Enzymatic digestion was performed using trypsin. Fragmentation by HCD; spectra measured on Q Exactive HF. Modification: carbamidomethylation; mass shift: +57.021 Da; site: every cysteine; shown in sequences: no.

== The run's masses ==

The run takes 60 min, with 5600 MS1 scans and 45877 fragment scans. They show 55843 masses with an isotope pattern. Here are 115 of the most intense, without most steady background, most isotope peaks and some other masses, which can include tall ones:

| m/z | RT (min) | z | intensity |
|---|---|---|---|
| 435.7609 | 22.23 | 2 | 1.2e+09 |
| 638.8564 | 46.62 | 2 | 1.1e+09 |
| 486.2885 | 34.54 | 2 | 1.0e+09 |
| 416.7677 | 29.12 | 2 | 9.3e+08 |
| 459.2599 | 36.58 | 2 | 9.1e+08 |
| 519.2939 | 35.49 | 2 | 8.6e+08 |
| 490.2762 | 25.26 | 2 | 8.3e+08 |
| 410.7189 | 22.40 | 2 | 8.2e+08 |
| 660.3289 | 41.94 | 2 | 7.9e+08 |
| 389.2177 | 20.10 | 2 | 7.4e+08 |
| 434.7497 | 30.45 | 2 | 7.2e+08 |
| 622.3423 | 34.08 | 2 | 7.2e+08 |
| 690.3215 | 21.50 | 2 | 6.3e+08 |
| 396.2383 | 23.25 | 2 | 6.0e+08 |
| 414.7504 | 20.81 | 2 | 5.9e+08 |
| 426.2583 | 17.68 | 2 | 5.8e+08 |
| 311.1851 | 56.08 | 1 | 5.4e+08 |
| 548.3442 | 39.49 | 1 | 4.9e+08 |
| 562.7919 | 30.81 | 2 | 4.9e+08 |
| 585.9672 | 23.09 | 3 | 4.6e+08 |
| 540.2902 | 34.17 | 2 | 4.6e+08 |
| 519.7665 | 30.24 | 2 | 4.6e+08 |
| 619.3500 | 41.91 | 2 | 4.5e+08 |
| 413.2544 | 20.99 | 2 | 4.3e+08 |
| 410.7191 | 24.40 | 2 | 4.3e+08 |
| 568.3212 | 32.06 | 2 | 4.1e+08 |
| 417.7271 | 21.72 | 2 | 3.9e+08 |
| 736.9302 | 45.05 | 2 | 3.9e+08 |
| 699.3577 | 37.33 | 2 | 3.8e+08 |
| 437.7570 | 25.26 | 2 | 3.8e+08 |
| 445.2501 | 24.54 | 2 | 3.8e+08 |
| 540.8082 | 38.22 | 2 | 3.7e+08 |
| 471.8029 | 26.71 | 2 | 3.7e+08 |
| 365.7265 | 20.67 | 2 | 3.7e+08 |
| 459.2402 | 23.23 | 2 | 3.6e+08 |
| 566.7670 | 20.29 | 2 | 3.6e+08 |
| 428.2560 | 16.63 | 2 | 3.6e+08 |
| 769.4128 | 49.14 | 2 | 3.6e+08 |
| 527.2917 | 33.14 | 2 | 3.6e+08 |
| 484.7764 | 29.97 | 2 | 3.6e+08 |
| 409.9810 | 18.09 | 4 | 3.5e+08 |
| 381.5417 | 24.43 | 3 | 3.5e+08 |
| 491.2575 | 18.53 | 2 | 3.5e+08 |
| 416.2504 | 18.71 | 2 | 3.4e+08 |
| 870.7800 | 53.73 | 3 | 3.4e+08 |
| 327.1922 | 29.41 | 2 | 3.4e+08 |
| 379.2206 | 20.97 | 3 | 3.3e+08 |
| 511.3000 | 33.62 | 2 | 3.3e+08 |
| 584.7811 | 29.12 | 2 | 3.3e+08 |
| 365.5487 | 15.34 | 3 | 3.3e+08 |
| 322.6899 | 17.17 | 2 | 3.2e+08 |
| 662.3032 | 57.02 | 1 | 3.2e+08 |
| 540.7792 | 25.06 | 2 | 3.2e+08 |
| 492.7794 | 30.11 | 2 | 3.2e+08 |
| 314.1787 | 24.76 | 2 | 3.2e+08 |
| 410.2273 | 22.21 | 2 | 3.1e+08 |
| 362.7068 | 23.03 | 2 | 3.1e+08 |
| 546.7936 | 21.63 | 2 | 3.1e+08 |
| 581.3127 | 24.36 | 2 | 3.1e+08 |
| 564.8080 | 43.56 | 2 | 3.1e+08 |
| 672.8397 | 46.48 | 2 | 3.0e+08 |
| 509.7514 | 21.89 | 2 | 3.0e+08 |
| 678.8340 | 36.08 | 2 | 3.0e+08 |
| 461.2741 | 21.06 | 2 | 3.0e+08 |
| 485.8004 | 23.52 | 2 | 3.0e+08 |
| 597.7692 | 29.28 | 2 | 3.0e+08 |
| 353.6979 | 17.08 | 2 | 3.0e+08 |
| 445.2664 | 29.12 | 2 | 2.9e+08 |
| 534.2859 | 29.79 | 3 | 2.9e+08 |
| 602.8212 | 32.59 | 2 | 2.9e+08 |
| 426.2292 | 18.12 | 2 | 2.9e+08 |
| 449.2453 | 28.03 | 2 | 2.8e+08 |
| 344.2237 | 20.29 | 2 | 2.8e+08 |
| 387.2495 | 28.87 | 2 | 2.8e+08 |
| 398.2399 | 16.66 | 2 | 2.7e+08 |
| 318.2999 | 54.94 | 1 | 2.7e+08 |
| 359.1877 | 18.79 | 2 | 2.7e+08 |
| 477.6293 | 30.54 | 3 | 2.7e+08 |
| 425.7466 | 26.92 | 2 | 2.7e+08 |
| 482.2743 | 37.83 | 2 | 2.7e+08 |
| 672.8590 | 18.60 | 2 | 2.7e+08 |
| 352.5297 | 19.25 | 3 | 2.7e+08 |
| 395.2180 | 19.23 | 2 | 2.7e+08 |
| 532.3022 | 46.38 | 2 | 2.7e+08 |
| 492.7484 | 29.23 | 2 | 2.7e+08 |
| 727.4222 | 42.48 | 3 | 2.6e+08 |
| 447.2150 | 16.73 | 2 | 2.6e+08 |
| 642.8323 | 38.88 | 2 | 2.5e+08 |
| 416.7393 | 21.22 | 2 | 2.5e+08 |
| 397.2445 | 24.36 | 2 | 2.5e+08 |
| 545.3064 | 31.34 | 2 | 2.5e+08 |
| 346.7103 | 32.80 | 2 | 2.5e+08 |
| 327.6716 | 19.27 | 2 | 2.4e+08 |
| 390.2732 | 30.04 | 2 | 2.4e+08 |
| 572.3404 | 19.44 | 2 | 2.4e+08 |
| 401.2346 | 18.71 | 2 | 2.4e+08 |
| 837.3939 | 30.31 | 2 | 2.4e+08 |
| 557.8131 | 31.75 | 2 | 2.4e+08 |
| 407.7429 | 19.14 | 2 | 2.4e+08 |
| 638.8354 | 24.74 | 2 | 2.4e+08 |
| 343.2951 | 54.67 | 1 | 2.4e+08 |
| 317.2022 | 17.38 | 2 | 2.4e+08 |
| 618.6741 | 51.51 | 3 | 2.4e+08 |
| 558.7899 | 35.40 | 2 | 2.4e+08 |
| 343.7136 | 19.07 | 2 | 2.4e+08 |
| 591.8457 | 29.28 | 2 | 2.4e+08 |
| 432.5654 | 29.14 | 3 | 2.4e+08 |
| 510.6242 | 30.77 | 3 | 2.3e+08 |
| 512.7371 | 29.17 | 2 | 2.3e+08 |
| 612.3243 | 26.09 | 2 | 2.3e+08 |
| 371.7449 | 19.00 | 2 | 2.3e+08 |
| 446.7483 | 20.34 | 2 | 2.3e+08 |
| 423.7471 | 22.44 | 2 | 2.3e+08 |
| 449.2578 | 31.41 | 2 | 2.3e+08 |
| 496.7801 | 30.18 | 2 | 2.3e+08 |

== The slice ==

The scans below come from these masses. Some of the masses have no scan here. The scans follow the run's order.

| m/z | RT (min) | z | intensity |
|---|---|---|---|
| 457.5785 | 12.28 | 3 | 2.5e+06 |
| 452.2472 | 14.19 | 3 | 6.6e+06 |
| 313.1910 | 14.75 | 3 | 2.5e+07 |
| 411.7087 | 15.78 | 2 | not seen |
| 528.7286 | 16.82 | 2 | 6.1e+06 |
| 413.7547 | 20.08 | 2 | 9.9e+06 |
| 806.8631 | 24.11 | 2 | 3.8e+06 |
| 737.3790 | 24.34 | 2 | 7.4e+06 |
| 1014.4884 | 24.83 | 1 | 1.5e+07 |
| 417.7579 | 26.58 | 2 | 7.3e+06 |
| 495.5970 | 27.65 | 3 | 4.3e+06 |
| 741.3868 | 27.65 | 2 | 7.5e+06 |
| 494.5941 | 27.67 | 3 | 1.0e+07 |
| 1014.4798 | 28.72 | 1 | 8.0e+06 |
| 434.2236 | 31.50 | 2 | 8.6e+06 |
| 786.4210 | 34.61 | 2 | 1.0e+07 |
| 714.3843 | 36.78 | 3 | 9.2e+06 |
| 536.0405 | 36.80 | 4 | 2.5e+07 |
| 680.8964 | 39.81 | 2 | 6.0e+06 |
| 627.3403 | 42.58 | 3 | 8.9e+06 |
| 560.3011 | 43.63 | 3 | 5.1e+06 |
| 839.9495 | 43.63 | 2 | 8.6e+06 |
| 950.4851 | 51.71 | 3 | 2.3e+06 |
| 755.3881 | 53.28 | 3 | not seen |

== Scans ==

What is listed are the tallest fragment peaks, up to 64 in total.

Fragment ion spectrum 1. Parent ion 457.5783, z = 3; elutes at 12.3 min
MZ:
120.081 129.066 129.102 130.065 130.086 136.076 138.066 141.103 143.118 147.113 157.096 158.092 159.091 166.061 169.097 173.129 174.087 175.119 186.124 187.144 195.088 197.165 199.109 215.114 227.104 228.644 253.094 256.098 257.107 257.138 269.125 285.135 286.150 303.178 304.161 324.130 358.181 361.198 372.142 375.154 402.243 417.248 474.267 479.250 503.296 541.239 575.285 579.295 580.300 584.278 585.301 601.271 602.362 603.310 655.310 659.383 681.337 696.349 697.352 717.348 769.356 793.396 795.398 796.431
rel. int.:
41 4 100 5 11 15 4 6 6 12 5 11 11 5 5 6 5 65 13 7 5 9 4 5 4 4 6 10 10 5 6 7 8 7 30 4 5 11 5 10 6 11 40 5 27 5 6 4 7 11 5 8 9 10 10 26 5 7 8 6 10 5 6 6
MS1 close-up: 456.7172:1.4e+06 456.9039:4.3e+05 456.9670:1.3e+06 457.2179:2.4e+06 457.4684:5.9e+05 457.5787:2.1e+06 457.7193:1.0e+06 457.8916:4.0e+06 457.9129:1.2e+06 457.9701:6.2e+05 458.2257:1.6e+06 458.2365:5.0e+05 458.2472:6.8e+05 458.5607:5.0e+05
Interpretation: KLM(ox)ADHGVTVQR, probability 99%
Labelled peaks:
* 175.12 = y1+
* 303.18 = y2+
* 402.24 = y3+
* 503.30 = y4+
* 602.36 = y5+
* 659.38 = y6+
* 575.29 = b5+
* 158.09 = y1-NH3+
* 286.15 = y2-NH3+
* 324.13 = internal ADH
Probably mixed in: NSRPEANEGLER [z=3] - y2+ 304.16, b3+ 358.18, y3+ 417.25, y4+ 474.27, b5+ 584.28, y5+ 603.31, y6+ 717.35, b7+ 769.36

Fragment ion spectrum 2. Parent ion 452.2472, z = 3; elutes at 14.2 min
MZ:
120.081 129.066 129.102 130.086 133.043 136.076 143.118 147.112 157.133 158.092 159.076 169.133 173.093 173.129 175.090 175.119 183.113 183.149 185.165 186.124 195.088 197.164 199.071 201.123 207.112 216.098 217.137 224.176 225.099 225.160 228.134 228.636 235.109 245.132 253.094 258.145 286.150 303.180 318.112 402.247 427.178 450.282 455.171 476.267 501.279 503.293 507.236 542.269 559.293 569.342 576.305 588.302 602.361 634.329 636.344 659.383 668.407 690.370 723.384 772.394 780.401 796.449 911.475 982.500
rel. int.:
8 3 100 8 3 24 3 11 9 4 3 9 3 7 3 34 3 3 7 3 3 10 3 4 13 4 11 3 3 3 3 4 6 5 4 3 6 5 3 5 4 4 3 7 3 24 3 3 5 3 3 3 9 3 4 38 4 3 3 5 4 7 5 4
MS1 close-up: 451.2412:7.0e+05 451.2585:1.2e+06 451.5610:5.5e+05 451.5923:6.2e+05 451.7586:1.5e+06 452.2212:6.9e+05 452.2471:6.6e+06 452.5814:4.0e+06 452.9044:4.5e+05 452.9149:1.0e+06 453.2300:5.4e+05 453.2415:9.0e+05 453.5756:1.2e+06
Compared with scan 1, this peptide measures about 15.99 Da lighter. Shared peaks include that scan's y1+, y2+, y3+, y4+, y5+ and y6+. Moved by the same mass: that scan's b5+ to 559.29.
Interpretation: KLMADHGVTVQR, probability 99%
Labelled peaks:
* 175.12 = y1+
* 303.18 = y2+
* 402.25 = y3+
* 503.29 = y4+
* 602.36 = y5+
* 659.38 = y6+
* 796.45 = y7+
* 911.48 = y8+
* 982.50 = y9+
* 559.29 = b5+
* 158.09 = y1-NH3+
* 286.15 = y2-NH3+
* 224.18 = b2-H2O+
* 225.16 = b2-NH3+
* 542.27 = b5-NH3+
* 258.15 = internal GVT
* 318.11 = internal MAD
* 455.17 = internal MADH
Probably mixed in: RFTATGSGEFKR [z=3] - y3+ 450.28, b6+ 634.33, y5+ 636.34, y6+ 723.38, y7+ 780.40

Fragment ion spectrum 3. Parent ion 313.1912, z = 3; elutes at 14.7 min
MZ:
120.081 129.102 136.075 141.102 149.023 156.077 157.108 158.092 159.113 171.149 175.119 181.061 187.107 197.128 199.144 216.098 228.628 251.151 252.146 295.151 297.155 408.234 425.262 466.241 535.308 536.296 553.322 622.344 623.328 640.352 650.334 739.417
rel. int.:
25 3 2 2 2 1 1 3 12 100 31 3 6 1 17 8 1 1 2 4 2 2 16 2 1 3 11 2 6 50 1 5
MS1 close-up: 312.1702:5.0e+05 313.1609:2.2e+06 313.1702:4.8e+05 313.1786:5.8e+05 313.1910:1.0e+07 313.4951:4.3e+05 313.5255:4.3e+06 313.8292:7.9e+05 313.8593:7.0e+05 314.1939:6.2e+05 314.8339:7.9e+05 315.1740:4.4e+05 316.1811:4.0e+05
Interpretation: VVVSQLHR, probability 99%
Labelled peaks:
* 175.12 = y1+
* 425.26 = y3+
* 553.32 = y4+
* 640.35 = y5+
* 739.42 = y6+
* 199.14 = b2+
* 157.11 = y1-H2O+
* 158.09 = y1-NH3+
* 295.15 = y2-NH3+
* 408.23 = y3-NH3+
* 535.31 = y4-H2O+
* 536.30 = y4-NH3+
* 622.34 = y5-H2O+
* 623.33 = y5-NH3+
* 171.15 = a2+
* 159.11 = internal VS-CO
* 187.11 = internal VS
* 216.10 = internal SQ
* 251.15 = internal LH
* 466.24 = internal SQLH

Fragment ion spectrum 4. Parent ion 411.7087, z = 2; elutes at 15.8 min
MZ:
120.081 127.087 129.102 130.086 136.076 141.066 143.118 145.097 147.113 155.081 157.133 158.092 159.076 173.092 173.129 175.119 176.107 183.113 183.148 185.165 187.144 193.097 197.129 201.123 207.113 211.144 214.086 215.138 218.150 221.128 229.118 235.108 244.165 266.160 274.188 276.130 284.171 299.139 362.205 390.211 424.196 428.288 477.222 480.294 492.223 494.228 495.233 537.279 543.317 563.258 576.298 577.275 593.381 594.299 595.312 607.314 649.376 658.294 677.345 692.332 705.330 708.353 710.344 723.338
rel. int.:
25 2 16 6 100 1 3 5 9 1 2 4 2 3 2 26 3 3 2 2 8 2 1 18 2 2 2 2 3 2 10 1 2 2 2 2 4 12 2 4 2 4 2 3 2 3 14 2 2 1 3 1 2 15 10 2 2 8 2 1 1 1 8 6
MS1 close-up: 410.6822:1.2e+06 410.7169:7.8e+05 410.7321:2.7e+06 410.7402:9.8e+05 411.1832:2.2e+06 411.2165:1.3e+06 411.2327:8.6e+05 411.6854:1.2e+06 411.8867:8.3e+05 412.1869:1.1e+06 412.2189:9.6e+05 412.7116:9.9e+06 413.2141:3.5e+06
Interpretation: VEGFGSAR, probability 99%
Labelled peaks:
* 175.12 = y1+
* 390.21 = y4+
* 537.28 = y5+
* 594.30 = y6+
* 723.34 = y7+
* 229.12 = b2+
* 158.09 = y1-NH3+
* 577.28 = y6-NH3+
* 705.33 = y7-H2O+
* 201.12 = a2+
* 120.08 = immonium F

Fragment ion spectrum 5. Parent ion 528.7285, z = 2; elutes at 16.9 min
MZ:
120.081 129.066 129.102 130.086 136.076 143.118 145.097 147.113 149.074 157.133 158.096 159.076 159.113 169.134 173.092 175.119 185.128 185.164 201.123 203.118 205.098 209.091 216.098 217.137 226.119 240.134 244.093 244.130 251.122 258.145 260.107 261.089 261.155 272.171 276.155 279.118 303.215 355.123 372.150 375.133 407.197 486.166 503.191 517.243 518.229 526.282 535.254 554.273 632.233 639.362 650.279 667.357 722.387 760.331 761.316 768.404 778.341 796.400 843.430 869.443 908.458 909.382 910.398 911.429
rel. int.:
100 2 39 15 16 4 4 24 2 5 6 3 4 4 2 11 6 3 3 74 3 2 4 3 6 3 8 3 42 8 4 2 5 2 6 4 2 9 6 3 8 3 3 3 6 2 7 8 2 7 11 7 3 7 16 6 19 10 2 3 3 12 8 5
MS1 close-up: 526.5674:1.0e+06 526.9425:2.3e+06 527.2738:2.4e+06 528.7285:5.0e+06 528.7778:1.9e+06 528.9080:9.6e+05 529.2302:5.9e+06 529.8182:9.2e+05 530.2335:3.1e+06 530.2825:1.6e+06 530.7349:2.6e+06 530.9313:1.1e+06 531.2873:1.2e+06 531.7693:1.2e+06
Interpretation: FMQDQMEK, probability 99%
Labelled peaks:
* 147.11 = y1+
* 276.16 = y2+
* 407.20 = y3+
* 535.25 = y4+
* 650.28 = y5+
* 778.34 = y6+
* 909.38 = y7+
* 279.12 = b2+
* 129.10 = y1-H2O+
* 130.09 = y1-NH3+
* 258.15 = y2-H2O+
* 517.24 = y4-H2O+
* 518.23 = y4-NH3+
* 760.33 = y6-H2O+
* 761.32 = y6-NH3+
* 251.12 = a2+
* 216.10 = internal QD-CO
* 244.09 = internal QD
* 260.11 = internal MQ
* 261.09 = internal ME
* 372.15 = internal QDQ
* 375.13 = internal MQD
* 503.19 = internal MQDQ
* 120.08 = immonium F

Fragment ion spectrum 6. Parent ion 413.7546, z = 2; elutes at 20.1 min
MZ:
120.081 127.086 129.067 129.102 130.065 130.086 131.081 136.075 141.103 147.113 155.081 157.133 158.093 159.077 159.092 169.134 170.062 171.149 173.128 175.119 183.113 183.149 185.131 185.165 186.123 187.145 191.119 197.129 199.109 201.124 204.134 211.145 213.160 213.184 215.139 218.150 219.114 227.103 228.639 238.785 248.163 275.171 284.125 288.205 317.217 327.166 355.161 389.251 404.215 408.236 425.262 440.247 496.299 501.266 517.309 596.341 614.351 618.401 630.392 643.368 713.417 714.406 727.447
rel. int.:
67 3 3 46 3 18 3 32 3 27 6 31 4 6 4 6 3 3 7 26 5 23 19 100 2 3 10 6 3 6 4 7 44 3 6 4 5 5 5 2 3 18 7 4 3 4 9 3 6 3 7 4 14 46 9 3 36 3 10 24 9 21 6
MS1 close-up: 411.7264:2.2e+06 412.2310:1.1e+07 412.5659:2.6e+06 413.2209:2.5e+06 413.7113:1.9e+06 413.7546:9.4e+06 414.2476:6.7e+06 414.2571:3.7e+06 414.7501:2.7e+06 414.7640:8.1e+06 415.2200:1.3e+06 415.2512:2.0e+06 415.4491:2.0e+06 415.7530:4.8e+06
Interpretation: IVLPEGAK, probability 99%
Labelled peaks:
* 147.11 = y1+
* 218.15 = y2+
* 275.17 = y3+
* 404.22 = y4+
* 501.27 = y5+
* 614.35 = y6+
* 713.42 = y7+
* 213.16 = b2+
* 129.10 = y1-H2O+
* 130.09 = y1-NH3+
* 201.12 = y2-NH3+
* 596.34 = y6-H2O+
* 185.17 = a2+
* 284.13 = internal PEG
* 355.16 = internal PEGA

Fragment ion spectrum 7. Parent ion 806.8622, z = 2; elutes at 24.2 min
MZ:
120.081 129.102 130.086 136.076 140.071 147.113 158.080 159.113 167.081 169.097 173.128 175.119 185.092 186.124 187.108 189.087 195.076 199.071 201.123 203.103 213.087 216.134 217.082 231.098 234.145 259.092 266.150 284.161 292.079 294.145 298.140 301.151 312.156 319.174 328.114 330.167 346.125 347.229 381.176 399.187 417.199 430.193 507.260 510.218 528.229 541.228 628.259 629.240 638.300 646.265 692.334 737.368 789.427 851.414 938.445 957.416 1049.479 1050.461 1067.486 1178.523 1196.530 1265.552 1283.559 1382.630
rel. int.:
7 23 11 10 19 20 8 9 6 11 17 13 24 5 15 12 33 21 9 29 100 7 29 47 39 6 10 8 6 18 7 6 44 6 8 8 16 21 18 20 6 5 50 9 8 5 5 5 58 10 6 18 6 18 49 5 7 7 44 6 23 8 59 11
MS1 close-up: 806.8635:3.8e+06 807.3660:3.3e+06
Interpretation: ETVSEESNVMCLSK, probability 99%
Labelled peaks:
* 147.11 = y1+
* 234.15 = y2+
* 347.23 = y3+
* 507.26 = y4+
* 638.30 = y5+
* 737.37 = y6+
* 851.41 = y7+
* 938.45 = y8+
* 1067.49 = y9+
* 1196.53 = y10+
* 1283.56 = y11+
* 1382.63 = y12+
* 231.10 = b2+
* 330.17 = b3+
* 417.20 = b4+
* 129.10 = y1-H2O+
* 130.09 = y1-NH3+
* 216.13 = y2-H2O+
* 1049.48 = y9-H2O+
* 1050.46 = y9-NH3+
* 1178.52 = y10-H2O+
* 1265.55 = y11-H2O+
* 213.09 = b2-H2O+
* 312.16 = b3-H2O+
* 399.19 = b4-H2O+
* 528.23 = b5-H2O+
* 957.42 = b9-H2O+
* 203.10 = a2+
* 159.11 = internal VS-CO
* 169.10 = internal VS-H2O
* 173.13 = internal TV-CO
* 187.11 = internal VS
* 189.09 = internal SE-CO
* 199.07 = internal SE-H2O
* 201.12 = internal TV
* 217.08 = internal SE
* 259.09 = internal EE
* 292.08 = internal MC
* 301.15 = internal SNV
* 328.11 = internal SEE-H2O
* 346.13 = internal SEE
* 430.19 = internal ESNV

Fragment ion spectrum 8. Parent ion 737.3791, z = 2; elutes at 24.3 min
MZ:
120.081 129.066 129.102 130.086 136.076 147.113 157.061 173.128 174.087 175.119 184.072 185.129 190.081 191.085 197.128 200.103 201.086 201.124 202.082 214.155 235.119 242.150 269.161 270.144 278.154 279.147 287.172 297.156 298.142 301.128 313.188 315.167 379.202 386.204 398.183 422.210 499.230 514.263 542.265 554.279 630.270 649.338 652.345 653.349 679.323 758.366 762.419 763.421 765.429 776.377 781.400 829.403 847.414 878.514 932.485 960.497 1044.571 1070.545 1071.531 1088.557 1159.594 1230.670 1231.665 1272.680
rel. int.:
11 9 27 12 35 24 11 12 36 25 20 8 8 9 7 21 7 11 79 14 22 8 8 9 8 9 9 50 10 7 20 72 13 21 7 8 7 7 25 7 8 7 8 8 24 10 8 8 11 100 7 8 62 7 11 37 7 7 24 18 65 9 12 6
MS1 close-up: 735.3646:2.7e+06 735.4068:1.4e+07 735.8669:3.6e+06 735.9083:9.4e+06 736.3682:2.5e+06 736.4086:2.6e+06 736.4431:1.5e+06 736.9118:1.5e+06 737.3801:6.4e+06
Interpretation: NSIAQIAPHYTMK, probability 99%
Labelled peaks:
* 147.11 = y1+
* 278.15 = y2+
* 379.20 = y3+
* 542.27 = y4+
* 679.32 = y5+
* 776.38 = y6+
* 847.41 = y7+
* 960.50 = y8+
* 1088.56 = y9+
* 1159.59 = y10+
* 1272.68 = y11+
* 202.08 = b2+
* 315.17 = b3+
* 386.20 = b4+
* 514.26 = b5+
* 129.10 = y1-H2O+
* 130.09 = y1-NH3+
* 758.37 = y6-H2O+
* 829.40 = y7-H2O+
* 1070.55 = y9-H2O+
* 1071.53 = y9-NH3+
* 184.07 = b2-H2O+
* 297.16 = b3-H2O+
* 298.14 = b3-NH3+
* 174.09 = a2+
* 287.17 = a3+
* 173.13 = internal SI-CO
* 185.13 = internal IA
* 200.10 = internal AQ
* 201.12 = internal SI
* 214.16 = internal QI-CO
* 235.12 = internal PH
* 242.15 = internal QI
* 301.13 = internal HY
* 313.19 = internal IAQ
* 398.18 = internal PHY
* 499.23 = internal PHYT
* 630.27 = internal PHYTM
* 136.08 = immonium Y

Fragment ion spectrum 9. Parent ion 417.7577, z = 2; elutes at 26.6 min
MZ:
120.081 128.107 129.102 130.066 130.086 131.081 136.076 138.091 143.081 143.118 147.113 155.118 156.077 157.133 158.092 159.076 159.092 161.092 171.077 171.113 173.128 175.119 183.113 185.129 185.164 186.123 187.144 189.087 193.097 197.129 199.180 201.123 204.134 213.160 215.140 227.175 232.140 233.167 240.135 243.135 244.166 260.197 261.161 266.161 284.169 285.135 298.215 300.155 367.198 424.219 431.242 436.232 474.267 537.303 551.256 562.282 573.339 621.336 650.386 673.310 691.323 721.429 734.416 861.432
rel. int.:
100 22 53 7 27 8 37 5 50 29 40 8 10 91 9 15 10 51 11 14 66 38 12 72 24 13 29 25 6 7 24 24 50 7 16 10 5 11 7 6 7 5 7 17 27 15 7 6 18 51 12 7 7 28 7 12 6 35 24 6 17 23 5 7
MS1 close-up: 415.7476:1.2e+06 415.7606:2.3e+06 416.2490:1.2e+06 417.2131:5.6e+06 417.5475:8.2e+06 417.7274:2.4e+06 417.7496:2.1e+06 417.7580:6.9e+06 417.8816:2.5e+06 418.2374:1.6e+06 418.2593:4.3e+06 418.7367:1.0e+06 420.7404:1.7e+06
Interpretation: IALIGYGK, probability 99%
Labelled peaks:
* 147.11 = y1+
* 204.13 = y2+
* 367.20 = y3+
* 424.22 = y4+
* 537.30 = y5+
* 650.39 = y6+
* 721.43 = y7+
* 185.13 = b2+
* 298.22 = b3+
* 129.10 = y1-H2O+
* 130.09 = y1-NH3+
* 186.12 = y2-H2O+
* 157.13 = a2+
* 136.08 = immonium Y

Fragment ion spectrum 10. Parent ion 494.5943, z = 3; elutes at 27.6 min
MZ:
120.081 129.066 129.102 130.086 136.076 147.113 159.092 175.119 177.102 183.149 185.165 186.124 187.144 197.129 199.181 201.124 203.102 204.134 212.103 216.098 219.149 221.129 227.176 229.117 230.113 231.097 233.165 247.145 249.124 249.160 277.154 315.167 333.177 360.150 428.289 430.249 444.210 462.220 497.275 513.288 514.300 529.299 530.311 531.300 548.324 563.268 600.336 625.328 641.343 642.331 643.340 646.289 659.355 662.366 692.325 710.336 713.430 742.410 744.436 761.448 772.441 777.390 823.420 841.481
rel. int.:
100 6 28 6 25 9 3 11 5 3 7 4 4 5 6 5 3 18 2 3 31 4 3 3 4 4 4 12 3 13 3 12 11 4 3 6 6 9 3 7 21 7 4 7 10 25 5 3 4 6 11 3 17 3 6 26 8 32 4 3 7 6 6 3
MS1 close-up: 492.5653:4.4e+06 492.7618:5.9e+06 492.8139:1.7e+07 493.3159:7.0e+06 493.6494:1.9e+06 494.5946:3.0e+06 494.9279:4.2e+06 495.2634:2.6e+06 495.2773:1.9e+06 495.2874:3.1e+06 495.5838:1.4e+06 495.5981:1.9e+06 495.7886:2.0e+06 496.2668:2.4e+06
Interpretation: KLGMTQIFTEEGK, probability 99%
Labelled peaks:
* 147.11 = y1+
* 204.13 = y2+
* 333.18 = y3+
* 462.22 = y4+
* 563.27 = y5+
* 710.34 = y6+
* 823.42 = y7+
* 430.25 = b4+
* 531.30 = b5+
* 659.36 = b6+
* 772.44 = b7+
* 129.10 = y1-H2O+
* 130.09 = y1-NH3+
* 186.12 = y2-H2O+
* 315.17 = y3-H2O+
* 444.21 = y4-H2O+
* 692.33 = y6-H2O+
* 513.29 = b5-H2O+
* 641.34 = b6-H2O+
* 642.33 = b6-NH3+
* 203.10 = internal TE-CO
* 212.10 = internal TQ-H2O
* 221.13 = internal FT-CO
* 230.11 = internal TQ
* 231.10 = internal TE
* 249.12 = internal FT
* 120.08 = immonium F

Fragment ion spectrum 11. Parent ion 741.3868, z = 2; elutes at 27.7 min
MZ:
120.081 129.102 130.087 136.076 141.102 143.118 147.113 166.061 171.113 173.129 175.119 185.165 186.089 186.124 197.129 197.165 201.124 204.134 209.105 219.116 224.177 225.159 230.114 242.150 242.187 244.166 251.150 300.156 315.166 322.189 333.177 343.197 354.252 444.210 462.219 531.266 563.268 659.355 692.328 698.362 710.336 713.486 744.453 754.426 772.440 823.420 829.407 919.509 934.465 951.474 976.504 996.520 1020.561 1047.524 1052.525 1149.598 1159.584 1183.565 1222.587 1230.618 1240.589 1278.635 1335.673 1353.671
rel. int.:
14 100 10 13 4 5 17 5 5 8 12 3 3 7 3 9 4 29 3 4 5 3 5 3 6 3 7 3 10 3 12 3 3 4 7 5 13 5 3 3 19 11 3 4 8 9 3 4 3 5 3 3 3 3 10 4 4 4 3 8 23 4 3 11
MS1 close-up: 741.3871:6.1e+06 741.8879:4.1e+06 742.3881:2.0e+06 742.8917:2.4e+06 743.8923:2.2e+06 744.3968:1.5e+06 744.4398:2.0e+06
Same neutral mass as scan 10, in a different charge state and at about the same time. Recurring here: that scan's b7+, y1+, y2+, y3+, y4+, y5+, y6+ and y7+.
Interpretation: KLGMTQIFTEEGK, probability 99%
Labelled peaks:
* 147.11 = y1+
* 204.13 = y2+
* 333.18 = y3+
* 462.22 = y4+
* 563.27 = y5+
* 710.34 = y6+
* 823.42 = y7+
* 951.47 = y8+
* 1052.53 = y9+
* 1183.57 = y10+
* 1240.59 = y11+
* 1353.67 = y12+
* 242.19 = b2+
* 659.36 = b6+
* 772.44 = b7+
* 919.51 = b8+
* 1020.56 = b9+
* 1149.60 = b10+
* 1278.64 = b11+
* 1335.67 = b12+
* 129.10 = y1-H2O+
* 130.09 = y1-NH3+
* 186.12 = y2-H2O+
* 315.17 = y3-H2O+
* 444.21 = y4-H2O+
* 692.33 = y6-H2O+
* 1222.59 = y11-H2O+
* 224.18 = b2-H2O+
* 225.16 = b2-NH3+
* 754.43 = b7-H2O+
* 143.12 = internal LG-CO
* 171.11 = internal LG
* 230.11 = internal TQ
* 242.15 = internal QI
* 343.20 = internal TQI
* 120.08 = immonium F

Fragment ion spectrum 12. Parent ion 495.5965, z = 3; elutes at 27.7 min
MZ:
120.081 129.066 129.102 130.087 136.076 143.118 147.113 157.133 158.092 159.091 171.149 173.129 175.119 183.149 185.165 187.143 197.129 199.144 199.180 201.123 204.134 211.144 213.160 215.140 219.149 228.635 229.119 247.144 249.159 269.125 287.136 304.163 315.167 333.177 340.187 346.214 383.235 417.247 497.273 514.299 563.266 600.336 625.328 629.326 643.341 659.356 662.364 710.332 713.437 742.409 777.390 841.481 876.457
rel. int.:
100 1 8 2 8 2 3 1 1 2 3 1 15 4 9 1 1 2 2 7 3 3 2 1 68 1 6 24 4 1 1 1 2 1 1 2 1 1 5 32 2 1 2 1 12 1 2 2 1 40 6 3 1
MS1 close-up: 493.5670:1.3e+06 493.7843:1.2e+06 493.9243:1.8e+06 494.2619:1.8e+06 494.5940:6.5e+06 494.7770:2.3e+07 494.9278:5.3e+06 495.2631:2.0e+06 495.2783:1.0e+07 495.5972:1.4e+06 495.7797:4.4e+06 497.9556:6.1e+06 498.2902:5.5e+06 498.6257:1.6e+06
Interpretation: KLGMTQIFTEEGK with an M+3 precursor, probability 80%
Labelled peaks:
* 147.11 = y1+
* 204.13 = y2+
* 333.18 = y3+
* 563.27 = y5+
* 710.33 = y6+
* 659.36 = b6+
* 129.10 = y1-H2O+
* 130.09 = y1-NH3+
* 315.17 = y3-H2O+
* 120.08 = immonium F

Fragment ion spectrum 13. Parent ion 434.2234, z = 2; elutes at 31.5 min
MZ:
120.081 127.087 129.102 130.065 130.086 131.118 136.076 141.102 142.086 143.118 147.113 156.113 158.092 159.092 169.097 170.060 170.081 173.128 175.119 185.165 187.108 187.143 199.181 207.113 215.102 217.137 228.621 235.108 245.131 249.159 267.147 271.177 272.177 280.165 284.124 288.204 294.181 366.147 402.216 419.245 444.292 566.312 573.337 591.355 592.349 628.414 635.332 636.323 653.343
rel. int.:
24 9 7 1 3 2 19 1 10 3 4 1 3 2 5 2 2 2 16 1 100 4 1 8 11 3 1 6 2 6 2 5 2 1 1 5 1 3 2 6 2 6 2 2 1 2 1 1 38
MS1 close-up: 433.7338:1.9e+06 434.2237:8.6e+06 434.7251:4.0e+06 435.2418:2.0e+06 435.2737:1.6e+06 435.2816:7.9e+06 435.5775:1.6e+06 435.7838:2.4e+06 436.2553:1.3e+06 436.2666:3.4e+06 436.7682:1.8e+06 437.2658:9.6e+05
Interpretation: DVSFMLR, probability 98%
Labelled peaks:
* 175.12 = y1+
* 288.20 = y2+
* 419.25 = y3+
* 566.31 = y4+
* 653.34 = y5+
* 215.10 = b2+
* 158.09 = y1-NH3+
* 271.18 = y2-NH3+
* 402.22 = y3-NH3+
* 635.33 = y5-H2O+
* 636.32 = y5-NH3+
* 284.12 = b3-H2O+
* 187.11 = a2+
* 207.11 = internal SF-CO
* 217.14 = internal ML-CO
* 235.11 = internal SF
* 245.13 = internal ML
* 366.15 = internal SFM
* 120.08 = immonium F

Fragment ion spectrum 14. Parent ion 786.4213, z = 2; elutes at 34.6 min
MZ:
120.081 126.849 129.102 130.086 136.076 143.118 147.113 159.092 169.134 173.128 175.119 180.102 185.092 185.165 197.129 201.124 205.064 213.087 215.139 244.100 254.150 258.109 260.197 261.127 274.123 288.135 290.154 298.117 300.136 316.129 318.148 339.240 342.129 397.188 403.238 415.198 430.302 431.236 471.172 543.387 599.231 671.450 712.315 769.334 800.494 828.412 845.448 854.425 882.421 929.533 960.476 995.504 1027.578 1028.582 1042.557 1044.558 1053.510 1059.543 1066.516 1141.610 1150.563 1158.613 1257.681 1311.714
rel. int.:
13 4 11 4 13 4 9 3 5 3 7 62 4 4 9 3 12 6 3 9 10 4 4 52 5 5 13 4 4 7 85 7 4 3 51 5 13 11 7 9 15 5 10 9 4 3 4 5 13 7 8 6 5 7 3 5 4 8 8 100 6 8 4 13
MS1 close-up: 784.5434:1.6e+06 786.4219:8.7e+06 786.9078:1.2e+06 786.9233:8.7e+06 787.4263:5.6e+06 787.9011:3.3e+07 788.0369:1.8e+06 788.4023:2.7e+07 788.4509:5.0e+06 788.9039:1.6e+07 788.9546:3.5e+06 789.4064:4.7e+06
Interpretation: IM(ox)GIPDEEQIGLLK, probability 99%
Labelled peaks:
* 147.11 = y1+
* 260.20 = y2+
* 430.30 = y4+
* 543.39 = y5+
* 671.45 = y6+
* 800.49 = y7+
* 929.53 = y8+
* 1044.56 = y9+
* 1141.61 = y10+
* 1311.71 = y12+
* 261.13 = b2+
* 318.15 = b3+
* 431.24 = b4+
* 129.10 = y1-H2O+
* 130.09 = y1-NH3+
* 197.13 = b2-CH4SO+
* 254.15 = b3-CH4SO+
* 300.14 = b3-H2O+
* 290.15 = a3+
* 403.24 = a4+
* 185.09 = internal PD-CO
* 205.06 = internal M(ox)G
* 213.09 = internal PD
* 258.11 = internal EQ
* 342.13 = internal PDE
* 471.17 = internal PDEE
* 599.23 = internal PDEEQ
* 712.32 = internal PDEEQI
Probably mixed in: EWVVVDATDQVVGR [z=2] - y1+ 175.12, b2+ 316.13, b3+ 415.20, y8+ 845.45, y9+ 960.48, y10+ 1059.54, y11+ 1158.61, y12+ 1257.68

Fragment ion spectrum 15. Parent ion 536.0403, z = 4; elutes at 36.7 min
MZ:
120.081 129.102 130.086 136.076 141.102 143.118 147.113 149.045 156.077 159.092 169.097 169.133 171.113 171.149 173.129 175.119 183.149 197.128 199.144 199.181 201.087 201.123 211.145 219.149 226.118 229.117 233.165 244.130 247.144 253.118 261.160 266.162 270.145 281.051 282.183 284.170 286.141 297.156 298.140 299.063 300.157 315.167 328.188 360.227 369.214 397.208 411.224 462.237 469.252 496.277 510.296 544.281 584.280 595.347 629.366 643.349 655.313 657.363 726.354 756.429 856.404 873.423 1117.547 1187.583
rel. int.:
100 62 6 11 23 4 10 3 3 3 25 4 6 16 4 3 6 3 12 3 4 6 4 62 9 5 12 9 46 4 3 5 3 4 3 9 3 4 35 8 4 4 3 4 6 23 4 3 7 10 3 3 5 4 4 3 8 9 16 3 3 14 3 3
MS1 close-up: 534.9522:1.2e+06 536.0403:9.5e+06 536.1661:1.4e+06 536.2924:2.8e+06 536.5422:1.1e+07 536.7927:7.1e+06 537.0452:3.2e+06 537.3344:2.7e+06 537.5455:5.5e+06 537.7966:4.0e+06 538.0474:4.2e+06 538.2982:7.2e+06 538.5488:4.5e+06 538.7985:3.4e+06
Interpretation: VFLPAEVVVADKFAADANHK, probability 99%
Labelled peaks:
* 147.11 = y1+
* 284.17 = y2+
* 469.25 = y4+
* 584.28 = y5+
* 655.31 = y6+
* 726.35 = y7+
* 873.42 = y8+
* 1187.58 = y11+
* 247.14 = b2+
* 360.23 = b3+
* 657.36 = b6+
* 756.43 = b7+
* 129.10 = y1-H2O+
* 130.09 = y1-NH3+
* 266.16 = y2-H2O+
* 856.40 = y8-NH3+
* 219.15 = a2+
* 629.37 = a6+
* 141.10 = internal PA-CO
* 143.12 = internal VA-CO
* 169.10 = internal PA
* 171.11 = internal VA
* 171.15 = internal VV-CO
* 183.15 = internal LP-CO
* 199.14 = internal VV
* 201.09 = internal AE
* 201.12 = internal EV-CO
* 211.15 = internal LP
* 229.12 = internal EV
* 233.17 = internal FL-CO
* 244.13 = internal DK
* 261.16 = internal FL
* 282.18 = internal LPA
* 286.14 = internal VAD
* 298.14 = internal PAE
* 300.16 = internal AEV
* 315.17 = internal ADK
* 328.19 = internal EVV
* 397.21 = internal PAEV
* 411.22 = internal LPAE
* 462.24 = internal ADKF
* 496.28 = internal PAEVV
* 595.35 = internal PAEVVV
* 120.08 = immonium F

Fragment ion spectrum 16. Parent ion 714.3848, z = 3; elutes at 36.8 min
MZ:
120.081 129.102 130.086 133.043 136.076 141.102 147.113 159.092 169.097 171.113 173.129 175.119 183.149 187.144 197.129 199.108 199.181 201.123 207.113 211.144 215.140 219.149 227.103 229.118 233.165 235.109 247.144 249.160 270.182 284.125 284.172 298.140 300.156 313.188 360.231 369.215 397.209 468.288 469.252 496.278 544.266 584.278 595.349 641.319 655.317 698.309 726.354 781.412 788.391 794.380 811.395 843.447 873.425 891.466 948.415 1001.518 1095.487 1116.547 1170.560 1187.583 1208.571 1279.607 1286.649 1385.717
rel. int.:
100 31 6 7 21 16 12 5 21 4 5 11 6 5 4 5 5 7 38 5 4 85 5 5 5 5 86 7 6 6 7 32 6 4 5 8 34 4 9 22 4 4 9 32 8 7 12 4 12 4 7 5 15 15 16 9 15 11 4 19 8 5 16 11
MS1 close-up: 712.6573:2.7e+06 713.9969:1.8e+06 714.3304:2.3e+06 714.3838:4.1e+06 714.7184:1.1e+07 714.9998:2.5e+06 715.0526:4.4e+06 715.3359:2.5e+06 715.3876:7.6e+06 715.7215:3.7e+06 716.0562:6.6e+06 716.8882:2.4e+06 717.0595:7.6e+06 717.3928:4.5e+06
Same neutral mass as scan 15, at another charge and at about the same time. Shared peaks include that scan's y1+, y2+, y4+, y5+, y6+, y7+, y8+ and y11+.
Interpretation: VFLPAEVVVADKFAADANHK, probability 99%
Labelled peaks:
* 147.11 = y1+
* 284.17 = y2+
* 469.25 = y4+
* 584.28 = y5+
* 655.32 = y6+
* 726.35 = y7+
* 873.43 = y8+
* 1001.52 = y9+
* 1116.55 = y10+
* 1187.58 = y11+
* 1286.65 = y12+
* 1385.72 = y13+
* 891.47 = y17++
* 247.14 = b2+
* 360.23 = b3+
* 129.10 = y1-H2O+
* 130.09 = y1-NH3+
* 1170.56 = y11-NH3+
* 219.15 = a2+
* 141.10 = internal PA-CO
* 169.10 = internal PA
* 171.11 = internal VA
* 183.15 = internal LP-CO
* 201.12 = internal EV-CO
* 211.14 = internal LP
* 229.12 = internal EV
* 270.18 = internal VVA
* 298.14 = internal PAE
* 300.16 = internal AEV
* 397.21 = internal PAEV
* 496.28 = internal PAEVV
* 595.35 = internal PAEVVV
* 120.08 = immonium F

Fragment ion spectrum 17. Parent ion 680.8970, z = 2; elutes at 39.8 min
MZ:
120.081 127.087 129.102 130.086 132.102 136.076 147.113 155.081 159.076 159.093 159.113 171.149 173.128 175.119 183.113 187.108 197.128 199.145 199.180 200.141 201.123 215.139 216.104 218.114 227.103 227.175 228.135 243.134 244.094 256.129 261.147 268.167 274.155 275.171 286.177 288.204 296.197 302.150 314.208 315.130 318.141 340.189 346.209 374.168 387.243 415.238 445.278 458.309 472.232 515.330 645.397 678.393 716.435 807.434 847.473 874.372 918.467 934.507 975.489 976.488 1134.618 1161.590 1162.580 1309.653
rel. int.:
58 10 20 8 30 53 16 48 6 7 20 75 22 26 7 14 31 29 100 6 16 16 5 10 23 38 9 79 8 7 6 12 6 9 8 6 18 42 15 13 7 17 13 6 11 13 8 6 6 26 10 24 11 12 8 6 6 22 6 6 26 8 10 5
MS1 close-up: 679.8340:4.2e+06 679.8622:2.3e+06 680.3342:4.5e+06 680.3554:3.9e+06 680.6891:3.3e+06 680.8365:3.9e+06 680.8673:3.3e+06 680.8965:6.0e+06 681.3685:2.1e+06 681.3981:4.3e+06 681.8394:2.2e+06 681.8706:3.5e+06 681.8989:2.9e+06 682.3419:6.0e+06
Interpretation: IISLSMASLVAGAK, probability 99%
Labelled peaks:
* 147.11 = y1+
* 275.17 = y3+
* 346.21 = y4+
* 445.28 = y5+
* 645.40 = y7+
* 716.44 = y8+
* 847.47 = y9+
* 934.51 = y10+
* 1134.62 = y12+
* 227.18 = b2+
* 314.21 = b3+
* 129.10 = y1-H2O+
* 130.09 = y1-NH3+
* 200.14 = y2-H2O+
* 201.12 = y2-NH3+
* 415.24 = y9-H2O++
* 296.20 = b3-H2O+
* 199.18 = a2+
* 228.14 = internal VAG

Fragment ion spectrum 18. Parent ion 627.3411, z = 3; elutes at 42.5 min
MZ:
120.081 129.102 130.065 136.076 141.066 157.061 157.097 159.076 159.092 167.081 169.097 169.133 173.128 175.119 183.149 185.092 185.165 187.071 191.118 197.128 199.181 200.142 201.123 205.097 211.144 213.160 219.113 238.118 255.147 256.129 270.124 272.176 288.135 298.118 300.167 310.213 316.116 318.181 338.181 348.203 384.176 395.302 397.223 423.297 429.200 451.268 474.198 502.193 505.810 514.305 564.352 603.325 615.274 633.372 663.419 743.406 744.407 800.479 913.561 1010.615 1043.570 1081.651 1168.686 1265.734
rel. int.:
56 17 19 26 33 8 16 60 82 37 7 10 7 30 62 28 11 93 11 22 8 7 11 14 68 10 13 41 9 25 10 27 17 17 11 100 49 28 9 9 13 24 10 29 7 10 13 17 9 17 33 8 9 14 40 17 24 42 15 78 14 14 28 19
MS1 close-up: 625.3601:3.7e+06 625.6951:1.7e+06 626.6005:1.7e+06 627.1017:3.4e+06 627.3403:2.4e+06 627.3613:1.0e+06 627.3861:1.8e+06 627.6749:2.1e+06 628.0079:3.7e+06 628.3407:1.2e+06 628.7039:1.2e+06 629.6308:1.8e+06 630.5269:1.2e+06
Interpretation: GEEWLPSAPLHVLLYR, probability 99%
Labelled peaks:
* 175.12 = y1+
* 338.18 = y2+
* 451.27 = y3+
* 564.35 = y4+
* 663.42 = y5+
* 800.48 = y6+
* 913.56 = y7+
* 1010.62 = y8+
* 505.81 = y8++
* 1081.65 = y9+
* 1168.69 = y10+
* 1265.73 = y11+
* 633.37 = y11++
* 187.07 = b2+
* 316.12 = b3+
* 502.19 = b4+
* 615.27 = b5+
* 159.08 = a2+
* 474.20 = a4+
* 157.10 = internal PS-CO
* 167.08 = internal PS-H2O
* 169.10 = internal AP
* 183.15 = internal LP-CO
* 185.09 = internal PS
* 185.17 = internal VL-CO
* 211.14 = internal LP
* 213.16 = internal VL
* 238.12 = internal PSA-H2O
* 256.13 = internal PSA
* 348.20 = internal PLH
* 397.22 = internal WLP
* 603.33 = internal PSAPLH
* 136.08 = immonium Y
* 159.09 = immonium W

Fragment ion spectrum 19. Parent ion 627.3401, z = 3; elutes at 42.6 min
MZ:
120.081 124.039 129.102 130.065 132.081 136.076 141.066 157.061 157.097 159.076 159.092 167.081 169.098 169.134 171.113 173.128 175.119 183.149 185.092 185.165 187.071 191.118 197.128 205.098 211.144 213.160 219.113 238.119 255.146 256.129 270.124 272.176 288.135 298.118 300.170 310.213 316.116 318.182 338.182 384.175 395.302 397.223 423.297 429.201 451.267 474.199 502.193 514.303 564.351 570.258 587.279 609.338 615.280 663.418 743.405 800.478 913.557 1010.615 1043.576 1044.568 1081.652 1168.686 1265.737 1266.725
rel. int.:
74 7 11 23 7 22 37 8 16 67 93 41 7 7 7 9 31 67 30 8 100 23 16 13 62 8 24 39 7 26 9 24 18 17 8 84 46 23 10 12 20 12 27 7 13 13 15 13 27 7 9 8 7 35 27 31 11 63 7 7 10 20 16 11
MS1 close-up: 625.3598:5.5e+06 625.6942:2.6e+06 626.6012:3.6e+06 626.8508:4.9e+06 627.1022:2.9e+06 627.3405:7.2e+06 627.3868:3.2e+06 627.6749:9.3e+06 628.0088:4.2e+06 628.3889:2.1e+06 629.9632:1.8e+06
Same precursor as scan 18 and at about the same time. The peaks in common include that scan's y4+, y5+, y6+, y7+, y8+, y9+, y10+ and y11+.
Interpretation: GEEWLPSAPLHVLLYR, probability 99%
Labelled peaks:
* 175.12 = y1+
* 338.18 = y2+
* 451.27 = y3+
* 564.35 = y4+
* 663.42 = y5+
* 800.48 = y6+
* 913.56 = y7+
* 1010.62 = y8+
* 1081.65 = y9+
* 1168.69 = y10+
* 1265.74 = y11+
* 187.07 = b2+
* 316.12 = b3+
* 502.19 = b4+
* 615.28 = b5+
* 159.08 = a2+
* 474.20 = a4+
* 587.28 = a5+
* 238.12 = internal PSA-H2O
* 256.13 = internal PSA
* 397.22 = internal WLP
* 136.08 = immonium Y
* 159.09 = immonium W

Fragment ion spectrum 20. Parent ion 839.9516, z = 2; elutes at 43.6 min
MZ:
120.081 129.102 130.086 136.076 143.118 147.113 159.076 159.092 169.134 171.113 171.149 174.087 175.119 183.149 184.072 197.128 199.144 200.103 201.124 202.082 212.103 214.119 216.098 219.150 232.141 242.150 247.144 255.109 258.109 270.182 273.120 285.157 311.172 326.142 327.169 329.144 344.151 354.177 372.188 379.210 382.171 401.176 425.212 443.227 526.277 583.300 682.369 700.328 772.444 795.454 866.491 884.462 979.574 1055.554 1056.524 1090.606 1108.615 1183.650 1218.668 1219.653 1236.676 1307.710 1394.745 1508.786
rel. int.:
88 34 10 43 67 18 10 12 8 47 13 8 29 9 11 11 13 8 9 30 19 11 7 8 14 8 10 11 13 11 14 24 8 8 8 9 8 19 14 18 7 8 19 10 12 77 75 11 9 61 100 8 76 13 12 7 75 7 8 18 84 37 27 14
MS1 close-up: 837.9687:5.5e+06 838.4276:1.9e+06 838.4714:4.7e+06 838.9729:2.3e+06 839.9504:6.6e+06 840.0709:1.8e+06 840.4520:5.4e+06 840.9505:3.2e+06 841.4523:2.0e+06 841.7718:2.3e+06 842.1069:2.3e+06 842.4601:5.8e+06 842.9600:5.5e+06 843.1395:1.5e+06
Interpretation: AVNSAQELAIVGFFGR, probability 99%
Labelled peaks:
* 175.12 = y1+
* 232.14 = y2+
* 379.21 = y3+
* 526.28 = y4+
* 583.30 = y5+
* 682.37 = y6+
* 795.45 = y7+
* 866.49 = y8+
* 979.57 = y9+
* 1108.62 = y10+
* 1236.68 = y11+
* 1307.71 = y12+
* 1394.75 = y13+
* 1508.79 = y14+
* 171.11 = b2+
* 285.16 = b3+
* 372.19 = b4+
* 443.23 = b5+
* 700.33 = b7+
* 1090.61 = y10-H2O+
* 1218.67 = y11-H2O+
* 1219.65 = y11-NH3+
* 354.18 = b4-H2O+
* 425.21 = b5-H2O+
* 143.12 = a2+
* 159.08 = internal SA
* 174.09 = internal NS-CO
* 184.07 = internal NS-H2O
* 200.10 = internal AQ
* 202.08 = internal NS
* 214.12 = internal VN
* 255.11 = internal NSA-H2O
* 258.11 = internal QE
* 270.18 = internal IVG
* 273.12 = internal NSA
* 329.14 = internal AQE
* 401.18 = internal NSAQ
* 120.08 = immonium F

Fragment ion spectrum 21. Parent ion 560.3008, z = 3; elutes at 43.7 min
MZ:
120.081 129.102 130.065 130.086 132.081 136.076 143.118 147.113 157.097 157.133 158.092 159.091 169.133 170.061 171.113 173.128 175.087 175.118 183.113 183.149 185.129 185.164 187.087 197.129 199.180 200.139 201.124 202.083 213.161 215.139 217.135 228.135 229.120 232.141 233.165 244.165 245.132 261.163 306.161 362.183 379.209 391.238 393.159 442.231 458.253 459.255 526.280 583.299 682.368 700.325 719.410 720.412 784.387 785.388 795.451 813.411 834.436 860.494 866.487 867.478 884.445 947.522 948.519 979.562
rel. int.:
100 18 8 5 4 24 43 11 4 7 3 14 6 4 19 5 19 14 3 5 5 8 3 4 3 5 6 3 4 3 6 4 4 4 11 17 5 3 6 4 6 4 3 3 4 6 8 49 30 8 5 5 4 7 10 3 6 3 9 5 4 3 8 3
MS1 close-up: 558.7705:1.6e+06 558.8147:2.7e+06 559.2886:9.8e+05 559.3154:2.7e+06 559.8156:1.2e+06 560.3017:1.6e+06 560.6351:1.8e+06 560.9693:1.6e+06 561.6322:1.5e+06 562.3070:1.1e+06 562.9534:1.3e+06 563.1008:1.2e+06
The same neutral mass as scan 20, in a different charge state and at about the same time. The peaks in common include scan 20's y2+, y3+, y4+, y5+, y6+, y7+, y8+ and y9+.
Interpretation: AVNSAQELAIVGFFGR, probability 99%
Labelled peaks:
* 175.12 = y1+
* 232.14 = y2+
* 379.21 = y3+
* 526.28 = y4+
* 583.30 = y5+
* 682.37 = y6+
* 795.45 = y7+
* 866.49 = y8+
* 979.56 = y9+
* 171.11 = b2+
* 700.33 = b7+
* 813.41 = b8+
* 884.45 = b9+
* 158.09 = y1-NH3+
* 362.18 = y3-NH3+
* 143.12 = a2+
* 129.10 = internal VG-CO
* 157.10 = internal VG
* 157.13 = internal LA-CO
* 185.13 = internal LA
* 185.16 = internal IV-CO
* 202.08 = internal NS
* 213.16 = internal IV
* 442.23 = internal AQEL
* 120.08 = immonium F

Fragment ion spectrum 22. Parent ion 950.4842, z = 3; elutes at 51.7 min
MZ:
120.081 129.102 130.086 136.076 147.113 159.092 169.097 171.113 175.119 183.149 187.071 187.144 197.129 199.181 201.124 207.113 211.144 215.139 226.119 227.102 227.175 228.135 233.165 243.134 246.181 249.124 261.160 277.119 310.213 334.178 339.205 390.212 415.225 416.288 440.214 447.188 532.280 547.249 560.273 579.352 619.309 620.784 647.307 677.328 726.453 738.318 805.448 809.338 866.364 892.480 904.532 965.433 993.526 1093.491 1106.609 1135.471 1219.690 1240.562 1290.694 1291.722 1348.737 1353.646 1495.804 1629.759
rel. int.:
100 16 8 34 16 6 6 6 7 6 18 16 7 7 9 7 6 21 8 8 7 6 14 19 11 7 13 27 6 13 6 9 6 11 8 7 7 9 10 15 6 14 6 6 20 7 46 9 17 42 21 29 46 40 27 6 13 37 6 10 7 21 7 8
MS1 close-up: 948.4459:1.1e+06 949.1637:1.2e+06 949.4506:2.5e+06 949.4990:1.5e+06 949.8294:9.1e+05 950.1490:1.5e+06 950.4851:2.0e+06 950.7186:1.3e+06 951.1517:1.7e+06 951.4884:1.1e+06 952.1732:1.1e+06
Interpretation: DIQEHDAGVQFIFEILTSPEYGIVK with an M+1 precursor, probability 99%
Labelled peaks:
* 147.11 = y1+
* 246.18 = y2+
* 416.29 = y4+
* 579.35 = y5+
* 805.45 = y7+
* 892.48 = y8+
* 993.53 = y9+
* 1106.61 = y10+
* 1219.69 = y11+
* 1348.74 = y12+
* 1495.80 = y13+
* 809.34 = b7+
* 866.36 = b8+
* 965.43 = b9+
* 1093.49 = b10+
* 547.25 = b10++
* 1240.56 = b11+
* 620.78 = b11++
* 1353.65 = b12+
* 677.33 = b12++
* 1629.76 = b14+
* 129.10 = y1-H2O+
* 130.09 = y1-NH3+
* 201.12 = a2+
* 171.11 = internal GI
* 187.07 = internal DA
* 187.14 = internal LT-CO
* 197.13 = internal LT-H2O
* 199.18 = internal IL-CO
* 215.14 = internal LT
* 227.10 = internal PE
* 227.18 = internal IL
* 228.14 = internal VQ
* 233.17 = internal FI-CO
* 243.13 = internal EI
* 249.12 = internal FE-CO
* 261.16 = internal FI
* 277.12 = internal FE
* 334.18 = internal YGI
* 447.19 = internal PEYG
* 560.27 = internal PEYGI
* 120.08 = immonium F
* 136.08 = immonium Y

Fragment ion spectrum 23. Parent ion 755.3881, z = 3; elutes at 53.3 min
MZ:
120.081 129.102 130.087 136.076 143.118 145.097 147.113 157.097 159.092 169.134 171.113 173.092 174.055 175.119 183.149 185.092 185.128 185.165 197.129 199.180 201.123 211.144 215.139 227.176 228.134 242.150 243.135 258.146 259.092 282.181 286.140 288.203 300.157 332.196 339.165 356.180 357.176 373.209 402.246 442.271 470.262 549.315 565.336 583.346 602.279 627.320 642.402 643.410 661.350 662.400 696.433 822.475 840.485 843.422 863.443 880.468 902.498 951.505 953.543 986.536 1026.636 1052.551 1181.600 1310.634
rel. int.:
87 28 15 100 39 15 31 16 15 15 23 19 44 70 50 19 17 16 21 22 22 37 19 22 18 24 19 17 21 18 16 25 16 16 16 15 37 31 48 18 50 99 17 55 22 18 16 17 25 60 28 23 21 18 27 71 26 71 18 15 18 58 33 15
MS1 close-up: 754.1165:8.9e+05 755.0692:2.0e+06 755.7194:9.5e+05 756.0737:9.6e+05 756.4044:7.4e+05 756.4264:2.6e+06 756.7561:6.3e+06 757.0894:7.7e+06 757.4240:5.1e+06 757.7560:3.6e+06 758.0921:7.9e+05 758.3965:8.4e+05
Interpretation: ECDGLVDALIYIIQSEIGQK, probability 35%
Labelled peaks:
* 147.11 = y1+
* 332.20 = y3+
* 661.35 = y6+
* 902.50 = y8+
* 129.10 = y1-H2O+
* 130.09 = y1-NH3+
* 258.15 = y2-NH3+
* 136.08 = immonium Y

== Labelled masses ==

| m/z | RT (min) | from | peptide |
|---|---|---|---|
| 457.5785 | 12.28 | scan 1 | KLM(ox)ADHGVTVQR |
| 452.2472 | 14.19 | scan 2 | KLMADHGVTVQR |
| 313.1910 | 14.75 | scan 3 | VVVSQLHR |
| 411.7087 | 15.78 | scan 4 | VEGFGSAR |
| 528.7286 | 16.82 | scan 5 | FMQDQMEK |
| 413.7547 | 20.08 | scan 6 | IVLPEGAK |
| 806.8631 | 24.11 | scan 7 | ETVSEESNVMCLSK |
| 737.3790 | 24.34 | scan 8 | NSIAQIAPHYTMK |
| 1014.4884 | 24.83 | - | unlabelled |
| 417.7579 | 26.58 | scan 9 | IALIGYGK |
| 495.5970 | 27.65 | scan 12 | KLGMTQIFTEEGK with an M+3 precursor (uncertain) |
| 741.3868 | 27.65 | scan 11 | KLGMTQIFTEEGK |
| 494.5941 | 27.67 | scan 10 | KLGMTQIFTEEGK |
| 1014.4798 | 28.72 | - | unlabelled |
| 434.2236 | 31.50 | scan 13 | DVSFMLR |
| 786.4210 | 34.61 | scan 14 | IM(ox)GIPDEEQIGLLK |
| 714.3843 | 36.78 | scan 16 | VFLPAEVVVADKFAADANHK |
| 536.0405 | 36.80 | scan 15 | VFLPAEVVVADKFAADANHK |
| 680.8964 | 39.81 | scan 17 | IISLSMASLVAGAK |
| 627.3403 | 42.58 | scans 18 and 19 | GEEWLPSAPLHVLLYR |
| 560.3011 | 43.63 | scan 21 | AVNSAQELAIVGFFGR |
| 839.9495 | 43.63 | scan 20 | AVNSAQELAIVGFFGR |
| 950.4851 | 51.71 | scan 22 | DIQEHDAGVQFIFEILTSPEYGIVK with an M+1 precursor |
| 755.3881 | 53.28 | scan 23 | ECDGLVDALIYIIQSEIGQK (only a guess) |